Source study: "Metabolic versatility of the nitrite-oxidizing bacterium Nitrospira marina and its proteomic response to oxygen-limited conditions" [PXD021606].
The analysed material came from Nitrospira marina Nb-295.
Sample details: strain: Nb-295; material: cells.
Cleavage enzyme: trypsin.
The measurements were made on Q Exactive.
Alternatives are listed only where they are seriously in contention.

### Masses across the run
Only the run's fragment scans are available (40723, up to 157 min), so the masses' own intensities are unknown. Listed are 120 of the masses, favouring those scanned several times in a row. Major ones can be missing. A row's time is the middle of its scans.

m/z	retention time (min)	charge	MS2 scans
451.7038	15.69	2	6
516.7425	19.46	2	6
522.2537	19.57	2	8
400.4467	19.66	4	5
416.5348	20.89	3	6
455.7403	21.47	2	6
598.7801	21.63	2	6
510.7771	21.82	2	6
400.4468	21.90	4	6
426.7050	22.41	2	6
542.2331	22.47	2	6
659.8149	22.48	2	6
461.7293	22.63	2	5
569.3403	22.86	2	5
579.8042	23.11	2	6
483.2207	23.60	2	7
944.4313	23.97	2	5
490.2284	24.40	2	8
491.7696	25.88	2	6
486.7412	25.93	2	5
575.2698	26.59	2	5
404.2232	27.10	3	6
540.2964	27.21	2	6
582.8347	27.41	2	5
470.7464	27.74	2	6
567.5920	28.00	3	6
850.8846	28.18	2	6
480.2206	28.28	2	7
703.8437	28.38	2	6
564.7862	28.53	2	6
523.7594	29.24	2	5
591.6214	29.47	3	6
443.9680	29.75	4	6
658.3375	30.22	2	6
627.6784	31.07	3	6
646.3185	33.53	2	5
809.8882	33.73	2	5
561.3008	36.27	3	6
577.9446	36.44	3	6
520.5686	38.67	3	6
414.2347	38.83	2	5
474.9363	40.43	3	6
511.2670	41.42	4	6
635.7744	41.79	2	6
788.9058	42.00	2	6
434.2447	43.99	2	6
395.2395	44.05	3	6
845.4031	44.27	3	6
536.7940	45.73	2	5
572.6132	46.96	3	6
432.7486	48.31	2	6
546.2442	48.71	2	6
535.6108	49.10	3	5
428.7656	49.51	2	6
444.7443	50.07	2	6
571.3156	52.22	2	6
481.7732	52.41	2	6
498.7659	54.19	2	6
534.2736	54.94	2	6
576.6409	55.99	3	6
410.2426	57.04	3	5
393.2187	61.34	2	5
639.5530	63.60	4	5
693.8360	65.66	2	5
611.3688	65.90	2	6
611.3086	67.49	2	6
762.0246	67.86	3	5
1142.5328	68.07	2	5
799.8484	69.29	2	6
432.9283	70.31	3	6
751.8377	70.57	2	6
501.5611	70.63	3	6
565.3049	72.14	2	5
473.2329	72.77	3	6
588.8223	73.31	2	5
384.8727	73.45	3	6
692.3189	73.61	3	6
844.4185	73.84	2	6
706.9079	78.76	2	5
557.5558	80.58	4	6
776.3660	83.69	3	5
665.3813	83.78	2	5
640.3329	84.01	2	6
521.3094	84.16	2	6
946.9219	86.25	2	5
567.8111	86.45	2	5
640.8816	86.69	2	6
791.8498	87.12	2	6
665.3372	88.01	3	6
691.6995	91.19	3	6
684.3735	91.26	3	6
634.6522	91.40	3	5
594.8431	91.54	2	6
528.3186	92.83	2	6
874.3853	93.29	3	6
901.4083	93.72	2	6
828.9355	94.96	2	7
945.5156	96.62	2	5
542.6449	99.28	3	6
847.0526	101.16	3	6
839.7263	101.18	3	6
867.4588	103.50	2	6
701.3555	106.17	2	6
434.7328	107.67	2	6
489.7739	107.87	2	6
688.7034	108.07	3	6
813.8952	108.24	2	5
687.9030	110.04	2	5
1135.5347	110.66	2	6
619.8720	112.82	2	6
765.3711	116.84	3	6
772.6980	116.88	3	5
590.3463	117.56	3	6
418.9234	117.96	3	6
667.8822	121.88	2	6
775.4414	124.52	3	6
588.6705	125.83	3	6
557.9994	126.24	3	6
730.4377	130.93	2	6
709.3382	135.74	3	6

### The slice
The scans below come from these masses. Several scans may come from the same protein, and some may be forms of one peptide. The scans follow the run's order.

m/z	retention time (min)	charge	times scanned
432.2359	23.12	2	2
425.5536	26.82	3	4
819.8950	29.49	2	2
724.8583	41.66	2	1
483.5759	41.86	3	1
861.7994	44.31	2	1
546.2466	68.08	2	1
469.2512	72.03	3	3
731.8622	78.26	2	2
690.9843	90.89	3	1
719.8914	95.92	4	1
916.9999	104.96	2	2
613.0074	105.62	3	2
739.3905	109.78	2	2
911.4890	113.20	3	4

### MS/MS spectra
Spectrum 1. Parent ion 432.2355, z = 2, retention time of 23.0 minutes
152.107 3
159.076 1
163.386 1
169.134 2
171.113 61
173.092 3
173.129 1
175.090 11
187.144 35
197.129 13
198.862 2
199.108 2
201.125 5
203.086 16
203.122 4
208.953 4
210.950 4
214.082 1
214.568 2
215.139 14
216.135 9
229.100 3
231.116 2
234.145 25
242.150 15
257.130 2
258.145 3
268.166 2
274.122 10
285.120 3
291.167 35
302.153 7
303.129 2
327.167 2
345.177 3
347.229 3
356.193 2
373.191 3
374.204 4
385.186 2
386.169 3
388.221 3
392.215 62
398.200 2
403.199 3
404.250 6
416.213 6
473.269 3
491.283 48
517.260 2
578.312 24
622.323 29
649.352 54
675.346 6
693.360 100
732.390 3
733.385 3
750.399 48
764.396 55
Fragment assignments: y2 at 234.15 | y3 at 291.17 | y4 at 392.22 | y5 at 491.28 | y6 at 622.32 | y7 at 693.36 | y8 at 764.40 | b2 at 171.11 | b3 at 242.15 | b4 at 373.19 | y2-H2O at 216.14 | y4-H2O at 374.20 | y5-H2O at 473.27 | y7-H2O at 675.35 | internal-TG at 159.08 | internal-VT-CO at 173.13 | internal-AM-CO at 175.09 | internal-VT at 201.13 | internal-AM at 203.09 | internal-MV-CO at 203.12 | internal-MV at 231.12 | internal-VTG at 258.15 | internal-AAM at 274.12 | internal-AMV at 302.15 | internal-VTGS at 345.18 | internal-AMVT at 403.20
What it could be:
* VAAMVTGSK, probability 0.99
From: Vitamin B12-dependent ribonucleotide reductase (nrdJ, A0A0K2GCN6, Nitrospira moscoviensis)

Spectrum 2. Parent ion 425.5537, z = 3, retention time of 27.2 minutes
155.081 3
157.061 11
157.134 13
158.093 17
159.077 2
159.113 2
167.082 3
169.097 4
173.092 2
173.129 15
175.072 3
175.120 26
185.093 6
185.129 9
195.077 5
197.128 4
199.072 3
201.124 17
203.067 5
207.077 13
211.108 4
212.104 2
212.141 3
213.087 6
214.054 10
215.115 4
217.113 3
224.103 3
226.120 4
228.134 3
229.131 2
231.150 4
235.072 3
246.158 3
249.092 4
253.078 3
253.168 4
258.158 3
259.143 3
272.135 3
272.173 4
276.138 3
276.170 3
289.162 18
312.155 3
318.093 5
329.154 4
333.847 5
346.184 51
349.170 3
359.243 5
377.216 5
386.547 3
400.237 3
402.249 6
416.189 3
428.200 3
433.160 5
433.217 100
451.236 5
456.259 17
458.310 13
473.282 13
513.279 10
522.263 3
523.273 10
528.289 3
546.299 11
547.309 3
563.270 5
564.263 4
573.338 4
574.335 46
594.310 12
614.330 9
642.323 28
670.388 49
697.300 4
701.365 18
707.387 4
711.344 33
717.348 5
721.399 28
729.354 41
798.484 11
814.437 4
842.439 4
Fragment assignments: y1 at 175.12 | y3 at 289.16 | y4 at 346.18 | y5 at 433.22 | y5(2+) at 217.11 | y6 at 546.30 | b4 at 456.26 | b5 at 513.28 | b6 at 642.32 | b7 at 729.35 | b8 at 842.44 | b11(2+) at 522.26 | y1-NH3 at 158.09 | y2-NH3 at 215.12 | y3-NH3 at 272.14 | y4-NH3 at 329.15 | y5-NH3 at 416.19 | y6-H2O at 528.29 | b2-NH3 at 253.17 | b7-H2O at 711.34 | a6 at 614.33 | a7 at 701.37 | internal-SL-CO at 173.13 | internal-SL at 201.12
What it could be:
* LRGD[Methyl]GESLSGGGR, probability 0.75
* LR[Methyl]GDGESLSGGGR, probability 0.10
These differ only in where the modification sits.
From: a variant or close relative of Vitamin B12-dependent ribonucleotide reductase (nrdJ, A0A0K2GCN6, Nitrospira moscoviensis)

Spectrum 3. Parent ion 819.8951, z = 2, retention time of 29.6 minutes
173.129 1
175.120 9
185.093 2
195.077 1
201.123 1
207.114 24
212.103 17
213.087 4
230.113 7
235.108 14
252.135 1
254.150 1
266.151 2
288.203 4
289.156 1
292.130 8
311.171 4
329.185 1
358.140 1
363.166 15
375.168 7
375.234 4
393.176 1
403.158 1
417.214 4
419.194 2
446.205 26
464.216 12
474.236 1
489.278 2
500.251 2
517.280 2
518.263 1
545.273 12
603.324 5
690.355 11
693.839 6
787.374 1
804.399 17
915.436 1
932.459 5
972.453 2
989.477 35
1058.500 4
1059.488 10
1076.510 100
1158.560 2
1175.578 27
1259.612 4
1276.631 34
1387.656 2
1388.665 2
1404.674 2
Fragment assignments: y2 at 288.20 | y3 at 375.23 | y4 at 489.28 | y5 at 603.32 | y6 at 690.36 | y7 at 804.40 | y8 at 932.46 | y9 at 989.48 | y10 at 1076.51 | y11 at 1175.58 | y12 at 1276.63 | y13 at 1404.67 | b2 at 235.11 | b3 at 363.17 | b4 at 464.22 | y7-NH3 at 787.37 | y8-NH3 at 915.44 | y9-NH3 at 972.45 | y10-H2O at 1058.50 | y10-NH3 at 1059.49 | y11-NH3 at 1158.56 | y12-NH3 at 1259.61 | y13-NH3 at 1387.66 | y13-H2O(2+) at 693.84 | b4-H2O at 446.21 | b5-H2O at 545.27 | a2 at 207.11 | internal-TV-CO at 173.13 | internal-TV at 201.12 | internal-QT-H2O at 212.10 | internal-QT at 230.11 | internal-YQ at 292.13 | internal-QTV-H2O at 311.17 | internal-QTV at 329.19 | internal-YQT-H2O at 375.17 | internal-YQT at 393.18 | internal-SNNS at 403.16 | y13-NH3 13C at 1388.67
What it could be:
* AYQTVSGQNSNNSVR[Methyl], probability 0.50
From: Vitamin B12-dependent ribonucleotide reductase (nrdJ, A0A0K2GCN6, Nitrospira moscoviensis), if the peptide is right

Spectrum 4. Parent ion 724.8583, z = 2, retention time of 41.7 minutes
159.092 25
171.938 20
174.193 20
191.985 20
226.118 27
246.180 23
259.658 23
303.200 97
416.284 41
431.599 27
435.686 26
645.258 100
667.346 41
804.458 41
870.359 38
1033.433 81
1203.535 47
Fragment assignments: y2 at 246.18 | y3 at 303.20 | y4 at 416.28 | y7 at 804.46 | y12(2+) at 667.35 | b6 at 645.26 | b8 at 870.36 | b8(2+) at 435.69 | b9 at 1033.43 | b11 at 1203.54 | internal-PQ at 226.12
What it could be:
* N[Deamidated]GRDSNPQYLGVK, probability 0.95
From: Large ribosomal subunit protein bL27 (rpmA, A0A0K2G8Y6, Nitrospira moscoviensis)

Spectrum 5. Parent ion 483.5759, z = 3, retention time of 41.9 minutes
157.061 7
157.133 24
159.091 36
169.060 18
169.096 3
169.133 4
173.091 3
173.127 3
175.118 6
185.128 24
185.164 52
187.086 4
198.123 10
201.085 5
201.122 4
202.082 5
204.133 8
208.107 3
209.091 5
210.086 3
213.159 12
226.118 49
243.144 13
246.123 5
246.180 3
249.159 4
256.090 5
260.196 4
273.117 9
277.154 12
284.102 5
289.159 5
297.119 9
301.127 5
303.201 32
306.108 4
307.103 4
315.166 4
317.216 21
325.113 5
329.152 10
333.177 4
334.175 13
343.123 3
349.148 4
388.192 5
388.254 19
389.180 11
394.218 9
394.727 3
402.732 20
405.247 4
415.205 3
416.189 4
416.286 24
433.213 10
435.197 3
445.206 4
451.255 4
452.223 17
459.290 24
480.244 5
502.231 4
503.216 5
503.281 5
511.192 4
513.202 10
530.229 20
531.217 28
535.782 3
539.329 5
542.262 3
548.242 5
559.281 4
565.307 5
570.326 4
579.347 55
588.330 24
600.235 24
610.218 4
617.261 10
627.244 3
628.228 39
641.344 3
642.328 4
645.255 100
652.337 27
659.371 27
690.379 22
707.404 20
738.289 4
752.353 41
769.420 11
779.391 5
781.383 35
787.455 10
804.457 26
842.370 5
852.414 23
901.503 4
Same neutral mass as scan 4, at another charge and at about the same time. Shared peaks include that scan's b6, y2, y3, y4 and y7.
Fragment assignments: y2 at 246.18 | y3 at 303.20 | y4 at 416.29 | y5 at 579.35 | y6 at 707.40 | y7 at 804.46 | y7(2+) at 402.73 | b3 at 329.15 | b5 at 531.22 | b6 at 645.26 | y6-NH3 at 690.38 | y7-NH3(2+) at 394.22 | b5-H2O at 513.20 | b6-H2O at 627.24 | b6-NH3 at 628.23 | a5 at 503.22 | a6 at 617.26 | internal-YLG at 334.18 | internal-PQY at 389.18 | internal-GRDS at 416.19 | internal-PQYLG at 559.28
What it could be:
* N[Deamidated]GRDSNPQYLGVK, probability 0.90
* NGRDSN[Deamidated]PQYLGVK, probability 0.05
These differ only in where the modification sits.
From: Large ribosomal subunit protein bL27 (rpmA, A0A0K2G8Y6, Nitrospira moscoviensis)

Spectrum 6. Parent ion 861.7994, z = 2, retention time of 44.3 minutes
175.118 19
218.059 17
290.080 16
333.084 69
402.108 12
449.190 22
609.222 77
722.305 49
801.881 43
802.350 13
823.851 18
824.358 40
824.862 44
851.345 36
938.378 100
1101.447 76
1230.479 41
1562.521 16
Fragment assignments: y1 at 175.12 | y4 at 449.19 | y5 at 609.22 | y6 at 722.31 | y8 at 938.38 | y9 at 1101.45 | y10 at 1230.48 | b2 at 218.06 | b3 at 333.08 | internal-C[Carbamidomethyl]E at 290.08
What it could be:
* C[Carbamidomethyl]GDC[Carbamidomethyl]EYTDIC[Carbamidomethyl]GGC[Carbamidomethyl]R, probability 0.99
From: Radical SAM superfamily protein, putative Coenzyme PQQ synthesis protein E (NIDE0561, D8PAS6, Nitrospira defluvii)

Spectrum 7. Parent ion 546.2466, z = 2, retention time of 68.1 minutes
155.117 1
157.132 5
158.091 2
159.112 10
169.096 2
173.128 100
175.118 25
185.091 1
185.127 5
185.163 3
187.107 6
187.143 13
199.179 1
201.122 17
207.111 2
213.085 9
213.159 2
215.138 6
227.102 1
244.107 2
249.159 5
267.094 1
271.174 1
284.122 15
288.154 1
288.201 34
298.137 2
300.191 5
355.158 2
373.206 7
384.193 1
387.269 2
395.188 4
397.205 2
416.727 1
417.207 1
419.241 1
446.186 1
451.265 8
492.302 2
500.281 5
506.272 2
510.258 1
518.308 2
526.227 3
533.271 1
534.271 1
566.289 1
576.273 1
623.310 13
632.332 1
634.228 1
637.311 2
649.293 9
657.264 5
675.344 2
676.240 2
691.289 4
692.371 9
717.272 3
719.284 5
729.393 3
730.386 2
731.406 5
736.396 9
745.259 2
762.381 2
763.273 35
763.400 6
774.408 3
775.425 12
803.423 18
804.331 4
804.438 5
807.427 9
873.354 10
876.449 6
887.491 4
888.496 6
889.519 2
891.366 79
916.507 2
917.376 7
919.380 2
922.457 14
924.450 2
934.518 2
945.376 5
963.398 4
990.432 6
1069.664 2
Fragment assignments: y2 at 298.14 | y3 at 395.19 | y4 at 526.23 | y5 at 657.26 | y6 at 804.33 | y7 at 891.37 | y7(2+) at 446.19 | y8 at 990.43 | b2 at 201.12 | b3 at 288.15 | b8 at 945.38 | y7-H2O at 873.35 | b4-H2O at 417.21 | a2 at 173.13 | a8 at 917.38
What it could be:
* TVSFMMPEK, carrying a sodium ion in place of a proton (+21.982 Da) at an undetermined site, probability 0.90
From: Plastocyanin-like domain-containing protein (NITMOv2_3660, A0A0K2GHG0, Nitrospira moscoviensis)

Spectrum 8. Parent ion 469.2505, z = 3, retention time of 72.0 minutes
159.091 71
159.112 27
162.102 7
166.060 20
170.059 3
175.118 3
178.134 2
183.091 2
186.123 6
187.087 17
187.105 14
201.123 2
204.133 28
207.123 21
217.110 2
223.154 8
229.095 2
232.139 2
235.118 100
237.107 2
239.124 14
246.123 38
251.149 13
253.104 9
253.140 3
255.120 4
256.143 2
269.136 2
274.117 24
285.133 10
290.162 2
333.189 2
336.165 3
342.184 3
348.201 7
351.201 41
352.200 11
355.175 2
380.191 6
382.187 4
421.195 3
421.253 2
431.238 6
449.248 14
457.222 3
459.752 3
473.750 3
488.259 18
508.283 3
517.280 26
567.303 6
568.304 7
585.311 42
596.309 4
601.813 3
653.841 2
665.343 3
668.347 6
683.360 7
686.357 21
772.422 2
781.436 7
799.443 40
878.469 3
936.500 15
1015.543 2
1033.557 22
Fragment assignments: y2 at 204.13 | y3 at 351.20 | y4 at 488.26 | y5 at 585.31 | y6 at 686.36 | y7 at 799.44 | y8 at 936.50 | y9 at 1033.56 | y9(2+) at 517.28 | y11(2+) at 653.84 | y2-H2O at 186.12 | y2-NH3 at 187.11 | y3-H2O at 333.19 | y6-H2O at 668.35 | y7-H2O at 781.44 | y9-H2O at 1015.54 | b3-H2O at 355.18 | internal-PH-CO at 207.12 | internal-HL-CO at 223.15 | internal-PH at 235.12 | internal-AW[Oxidation]-CO at 246.12 | internal-HL at 251.15 | internal-AW[Oxidation] at 274.12 | internal-HF at 285.13 | internal-TPH at 336.17 | internal-PHL at 348.20 | internal-PHF at 382.19 | internal-PHLT at 449.25 | internal-PHLTPH at 683.36 | W immonium at 159.09
What it could be:
* VAW[Oxidation]PHLTPHFGK, probability 0.60
From: Plastocyanin-like domain-containing protein (NITMOv2_3660, A0A0K2GHG0, Nitrospira moscoviensis), if the peptide is right

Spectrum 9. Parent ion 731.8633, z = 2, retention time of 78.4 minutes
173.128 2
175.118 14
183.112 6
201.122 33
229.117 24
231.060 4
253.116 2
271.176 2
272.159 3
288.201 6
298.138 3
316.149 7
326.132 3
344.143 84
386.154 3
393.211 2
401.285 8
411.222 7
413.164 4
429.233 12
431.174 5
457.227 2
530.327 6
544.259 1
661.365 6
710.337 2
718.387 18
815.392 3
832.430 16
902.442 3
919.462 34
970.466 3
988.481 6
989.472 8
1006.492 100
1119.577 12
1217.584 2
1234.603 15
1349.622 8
Fragment assignments: -
What it could be: no confident match

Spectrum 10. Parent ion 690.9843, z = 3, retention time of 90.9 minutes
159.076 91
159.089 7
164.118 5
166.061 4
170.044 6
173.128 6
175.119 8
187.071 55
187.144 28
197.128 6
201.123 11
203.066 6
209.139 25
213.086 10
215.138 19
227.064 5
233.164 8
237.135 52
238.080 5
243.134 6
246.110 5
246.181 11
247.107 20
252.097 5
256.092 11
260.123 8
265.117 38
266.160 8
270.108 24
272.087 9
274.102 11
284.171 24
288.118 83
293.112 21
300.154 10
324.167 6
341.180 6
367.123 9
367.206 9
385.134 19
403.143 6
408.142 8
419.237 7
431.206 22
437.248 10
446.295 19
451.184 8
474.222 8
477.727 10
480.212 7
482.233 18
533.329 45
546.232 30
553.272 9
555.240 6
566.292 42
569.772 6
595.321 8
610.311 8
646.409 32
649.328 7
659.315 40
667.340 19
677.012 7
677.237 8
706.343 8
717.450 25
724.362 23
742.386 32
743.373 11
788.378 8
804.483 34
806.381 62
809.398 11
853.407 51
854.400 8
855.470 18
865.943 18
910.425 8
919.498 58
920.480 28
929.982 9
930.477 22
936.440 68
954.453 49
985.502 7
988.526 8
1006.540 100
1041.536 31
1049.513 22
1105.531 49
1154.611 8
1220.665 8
Fragment assignments: y2 at 284.17 | y3 at 431.21 | y4 at 546.23 | y5 at 659.32 | y6 at 806.38 | y9 at 1105.53 | y9(2+) at 553.27 | b2 at 159.08 | b3 at 288.12 | b4 at 451.18 | y2-H2O at 266.16 | y3-CH4SO at 367.21 | y4-CH4SO at 482.23 | y5-CH4SO at 595.32 | y6-CH4SO at 742.39 | y6-H2O at 788.38 | y7-CH4SO at 855.47 | y9-CH4SO at 1041.54 | y10-CH4SO at 1154.61 | b3-H2O at 270.11 | b6-H2O at 677.24 | a3 at 260.12 | internal-DGT-H2O at 256.09 | internal-DGT at 274.10 | internal-LGE at 300.15 | internal-EDGT at 403.14 | internal-YED at 408.14
What it could be:
* TGEYEDGTLGEIFLDM[Oxidation]HK, probability 0.99
From: a variant or close relative of Vitamin B12-dependent ribonucleotide reductase (nrdJ, A0A0K2GCN6, Nitrospira moscoviensis)

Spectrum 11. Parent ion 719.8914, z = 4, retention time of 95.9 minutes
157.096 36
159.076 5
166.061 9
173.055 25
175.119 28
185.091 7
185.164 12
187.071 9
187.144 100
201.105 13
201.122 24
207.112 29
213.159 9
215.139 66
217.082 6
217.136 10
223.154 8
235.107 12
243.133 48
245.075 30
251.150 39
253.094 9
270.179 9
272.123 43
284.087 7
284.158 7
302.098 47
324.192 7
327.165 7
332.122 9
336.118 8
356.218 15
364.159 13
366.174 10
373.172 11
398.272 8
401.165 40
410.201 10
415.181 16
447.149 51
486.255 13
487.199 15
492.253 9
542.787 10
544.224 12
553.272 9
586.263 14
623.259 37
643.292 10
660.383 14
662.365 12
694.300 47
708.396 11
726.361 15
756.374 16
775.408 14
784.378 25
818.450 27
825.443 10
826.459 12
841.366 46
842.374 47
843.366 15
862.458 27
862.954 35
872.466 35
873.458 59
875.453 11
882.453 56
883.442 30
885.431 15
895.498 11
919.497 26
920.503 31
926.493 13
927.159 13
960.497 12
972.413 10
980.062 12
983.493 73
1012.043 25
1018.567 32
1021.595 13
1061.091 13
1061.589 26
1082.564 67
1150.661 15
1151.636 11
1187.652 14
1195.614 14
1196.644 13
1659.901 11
Fragment assignments: y5 at 726.36 | y7 at 882.45 | y8 at 983.49 | y8(2+) at 492.25 | y9 at 1082.56 | y16(2+) at 926.49 | y19(2+) at 1061.09 | b2 at 157.10 | b3 at 272.12 | b4 at 401.17 | b6 at 643.29 | b7 at 756.37 | y5-CH4SO at 662.37 | y7-CH4SO at 818.45 | y8-CH4SO at 919.50 | y9-CH4SO at 1018.57 | a4 at 373.17 | y19(2+) 13C at 1061.59
What it could be:
* VGDEIEIVGLRPTQSTVVTGVEM[Oxidation]FRK, probability 0.90
From: Elongation factor Tu (tufB, A0A0K2G9S8, Nitrospira moscoviensis)

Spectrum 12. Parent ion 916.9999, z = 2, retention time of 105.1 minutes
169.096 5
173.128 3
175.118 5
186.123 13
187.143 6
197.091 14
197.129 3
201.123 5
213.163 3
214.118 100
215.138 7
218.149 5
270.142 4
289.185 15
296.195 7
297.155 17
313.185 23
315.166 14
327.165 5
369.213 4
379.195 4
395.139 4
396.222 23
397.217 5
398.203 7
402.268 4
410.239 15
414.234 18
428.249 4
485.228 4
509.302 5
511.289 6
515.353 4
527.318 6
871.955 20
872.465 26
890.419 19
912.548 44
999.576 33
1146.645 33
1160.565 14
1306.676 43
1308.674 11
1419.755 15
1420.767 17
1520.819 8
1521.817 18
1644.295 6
Fragment assignments: y2 at 218.15 | y3 at 289.19 | y4 at 402.27 | y5 at 515.35 | y9 at 912.55 | y10 at 999.58 | y11 at 1146.65 | y12 at 1306.68 | y13 at 1419.76 | y14 at 1520.82 | b2 at 214.12 | b3 at 313.19 | b4 at 414.23 | b5 at 527.32 | y2-NH3 at 201.12 | b2-NH3 at 197.09 | b4-H2O at 396.22 | b5-H2O at 509.30 | a2 at 186.12 | internal-TL-CO at 187.14 | internal-TL-H2O at 197.13 | internal-TL at 215.14 | internal-NVT-H2O at 297.16 | internal-NVT at 315.17 | internal-PTQ at 327.17 | internal-C[Carbamidomethyl]FS at 395.14 | internal-PTQA at 398.20 | internal-NVTL at 428.25 | y13 13C at 1420.77
What it could be:
* VNVTLC[Carbamidomethyl]FSPTQALLAAK, probability 0.99
From: Probable transaldolase (tal, A0A0K2G788, Nitrospira moscoviensis)

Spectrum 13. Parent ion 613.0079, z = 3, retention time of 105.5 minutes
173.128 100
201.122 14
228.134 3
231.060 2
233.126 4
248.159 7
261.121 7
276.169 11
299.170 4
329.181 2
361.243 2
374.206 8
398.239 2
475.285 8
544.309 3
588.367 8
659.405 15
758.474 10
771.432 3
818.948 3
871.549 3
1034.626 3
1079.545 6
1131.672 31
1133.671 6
Fragment assignments: y2 at 248.16 | y3 at 361.24 | y4 at 475.29 | y5 at 588.37 | y6 at 659.41 | y7 at 758.47 | y8 at 871.55 | y9 at 1034.63 | y10 at 1131.67 | y14(2+) at 818.95 | b2 at 201.12 | b9 at 1079.55 | a2 at 173.13 | internal-LN at 228.13 | internal-DD at 231.06 | internal-PY-CO at 233.13 | internal-PY at 261.12 | internal-FK at 276.17 | internal-ALN at 299.17 | internal-NLT at 329.18 | internal-PYL at 374.21 | internal-VALN at 398.24 | internal-PYLVA at 544.31
What it could be:
* TVDDFKPYLVALNLTK, probability 0.99
From: Radical SAM superfamily protein, putative Coenzyme PQQ synthesis protein E (NIDE0561, D8PAS6, Nitrospira defluvii)

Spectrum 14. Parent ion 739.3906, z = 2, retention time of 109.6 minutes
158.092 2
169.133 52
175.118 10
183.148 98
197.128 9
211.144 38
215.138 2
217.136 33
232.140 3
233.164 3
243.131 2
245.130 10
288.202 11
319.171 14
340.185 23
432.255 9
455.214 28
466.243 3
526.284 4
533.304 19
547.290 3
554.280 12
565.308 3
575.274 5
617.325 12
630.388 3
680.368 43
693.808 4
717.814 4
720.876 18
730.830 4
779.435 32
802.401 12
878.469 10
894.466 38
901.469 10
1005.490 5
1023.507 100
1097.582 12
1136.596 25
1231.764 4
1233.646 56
Fragment assignments: y1 at 175.12 | y2 at 232.14 | y3 at 319.17 | y4 at 432.26 | y5 at 533.30 | y6 at 680.37 | y7 at 779.44 | y8 at 894.47 | y9 at 1023.51 | y10 at 1136.60 | y11 at 1233.65 | y11(2+) at 617.33 | b2 at 245.13 | y1-NH3 at 158.09 | y9-H2O at 1005.49 | a2 at 217.14 | internal-PI-CO at 183.15 | internal-TI-H2O at 197.13 | internal-PI at 211.14 | internal-TI at 215.14 | internal-IE at 243.13 | internal-PIE at 340.19 | internal-PIED at 455.21 | internal-PIEDV at 554.28
What it could be:
* LMPIEDVFTISGR, probability 0.99
From: Elongation factor Tu (tufB, A0A0K2G9S8, Nitrospira moscoviensis)

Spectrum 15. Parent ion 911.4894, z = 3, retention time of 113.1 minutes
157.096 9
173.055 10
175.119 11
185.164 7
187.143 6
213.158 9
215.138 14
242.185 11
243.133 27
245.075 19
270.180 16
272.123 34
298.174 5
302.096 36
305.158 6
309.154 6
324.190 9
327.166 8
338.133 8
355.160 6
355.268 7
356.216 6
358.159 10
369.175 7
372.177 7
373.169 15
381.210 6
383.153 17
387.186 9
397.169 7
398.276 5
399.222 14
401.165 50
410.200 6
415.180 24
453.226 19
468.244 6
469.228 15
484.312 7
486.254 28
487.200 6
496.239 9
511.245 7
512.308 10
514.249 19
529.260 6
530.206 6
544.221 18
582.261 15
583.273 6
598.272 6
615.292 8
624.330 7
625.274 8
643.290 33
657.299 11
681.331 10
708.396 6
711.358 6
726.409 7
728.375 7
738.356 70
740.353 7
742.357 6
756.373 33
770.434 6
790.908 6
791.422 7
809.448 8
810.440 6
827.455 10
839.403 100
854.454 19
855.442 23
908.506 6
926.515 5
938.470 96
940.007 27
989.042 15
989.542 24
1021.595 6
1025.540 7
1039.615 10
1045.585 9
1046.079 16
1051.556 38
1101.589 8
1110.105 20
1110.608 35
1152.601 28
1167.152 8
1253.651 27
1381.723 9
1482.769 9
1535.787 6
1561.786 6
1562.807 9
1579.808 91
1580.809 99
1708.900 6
Against scan 11, the neutral mass is about 144.09 Da lighter. Shared peaks include scan 11's b2, b3, b4, b6 and b7. Moved by the same mass: scan 11's y5 to 582.26 (y4 here), y7 to 738.36 (y6 here), y8 to 839.40 (y7 here), y9 to 938.47 (y8 here).
Fragment assignments: y1 at 175.12 | y3 at 453.23 | y4 at 582.26 | y5 at 681.33 | y6 at 738.36 | y7 at 839.40 | y8 at 938.47 | b2 at 157.10 | b3 at 272.12 | b4 at 401.17 | b5 at 514.25 | b6 at 643.29 | b7 at 756.37 | b8 at 855.44 | b10 at 1025.54 | y2-NH3 at 305.16 | y20-NH3(2+) at 1101.59 | b4-H2O at 383.15 | b5-H2O at 496.24 | b6-H2O at 625.27 | a4 at 373.17 | a5 at 486.25 | a6 at 615.29 | a7 at 728.38 | internal-GD at 173.06 | internal-IV-CO at 185.16 | internal-IV at 213.16 | internal-EI-CO at 215.14 | internal-EI at 243.13 | internal-DE at 245.08 | internal-IVG at 270.18 | internal-GDE at 302.10 | internal-PTQ-H2O at 309.15 | internal-PTQ at 327.17 | internal-IEI at 356.22 | internal-DEI at 358.16 | internal-EIE at 372.18 | internal-TGVE at 387.19 | internal-EIVG at 399.22 | internal-GDEI at 415.18 | internal-DEIE at 487.20
What it could be:
* VGDEIEIVGLRPTQSTVVTGVEMFR, probability 0.90
From: Elongation factor Tu (tufB, A0A0K2G9S8, Nitrospira moscoviensis)

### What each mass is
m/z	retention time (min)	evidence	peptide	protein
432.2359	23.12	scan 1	VAAMVTGSK	nrdJ
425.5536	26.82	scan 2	LRGD[Methyl]GESLSGGGR (site uncertain)	a variant or close relative of nrdJ
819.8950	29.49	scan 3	AYQTVSGQNSNNSVR[Methyl] (uncertain)	nrdJ, if the peptide is right
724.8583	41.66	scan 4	N[Deamidated]GRDSNPQYLGVK	rpmA
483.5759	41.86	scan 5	N[Deamidated]GRDSNPQYLGVK (site uncertain)	rpmA
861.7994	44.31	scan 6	C[Carbamidomethyl]GDC[Carbamidomethyl]EYTDIC[Carbamidomethyl]GGC[Carbamidomethyl]R	Radical SAM superfamily protein, putative Coenzyme PQQ synthesis protein E (D8PAS6)
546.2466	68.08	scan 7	TVSFMMPEK with a sodium ion in place of a proton (+21.982 Da); the site is not settled	Plastocyanin-like domain-containing protein (A0A0K2GHG0)
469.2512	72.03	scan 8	VAW[Oxidation]PHLTPHFGK (uncertain)	Plastocyanin-like domain-containing protein (A0A0K2GHG0), if the peptide is right
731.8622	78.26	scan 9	unassigned	-
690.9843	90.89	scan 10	TGEYEDGTLGEIFLDM[Oxidation]HK	a variant or close relative of nrdJ
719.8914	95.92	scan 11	VGDEIEIVGLRPTQSTVVTGVEM[Oxidation]FRK	tufB
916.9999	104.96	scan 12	VNVTLC[Carbamidomethyl]FSPTQALLAAK	tal
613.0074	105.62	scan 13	TVDDFKPYLVALNLTK	Radical SAM superfamily protein, putative Coenzyme PQQ synthesis protein E (D8PAS6)
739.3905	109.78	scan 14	LMPIEDVFTISGR	tufB
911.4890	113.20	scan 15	VGDEIEIVGLRPTQSTVVTGVEMFR	tufB

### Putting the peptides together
- Scans 1, 2 and 10: 3 peptides of Vitamin B12-dependent ribonucleotide reductase (nrdJ, A0A0K2GCN6, Nitrospira moscoviensis) or of its close relatives. Scan 3 may belong here too.
- Scans 6 and 13: 2 peptides of Radical SAM superfamily protein, putative Coenzyme PQQ synthesis protein E (NIDE0561, D8PAS6, Nitrospira defluvii). These scans cover residues 42-57 and 350-363 of its 467 residues.
- Scans 11, 14 and 15: 3 peptides of Elongation factor Tu (tufB, A0A0K2G9S8, Nitrospira moscoviensis). These scans cover residues 219-231 and 246-271 of its 401 residues.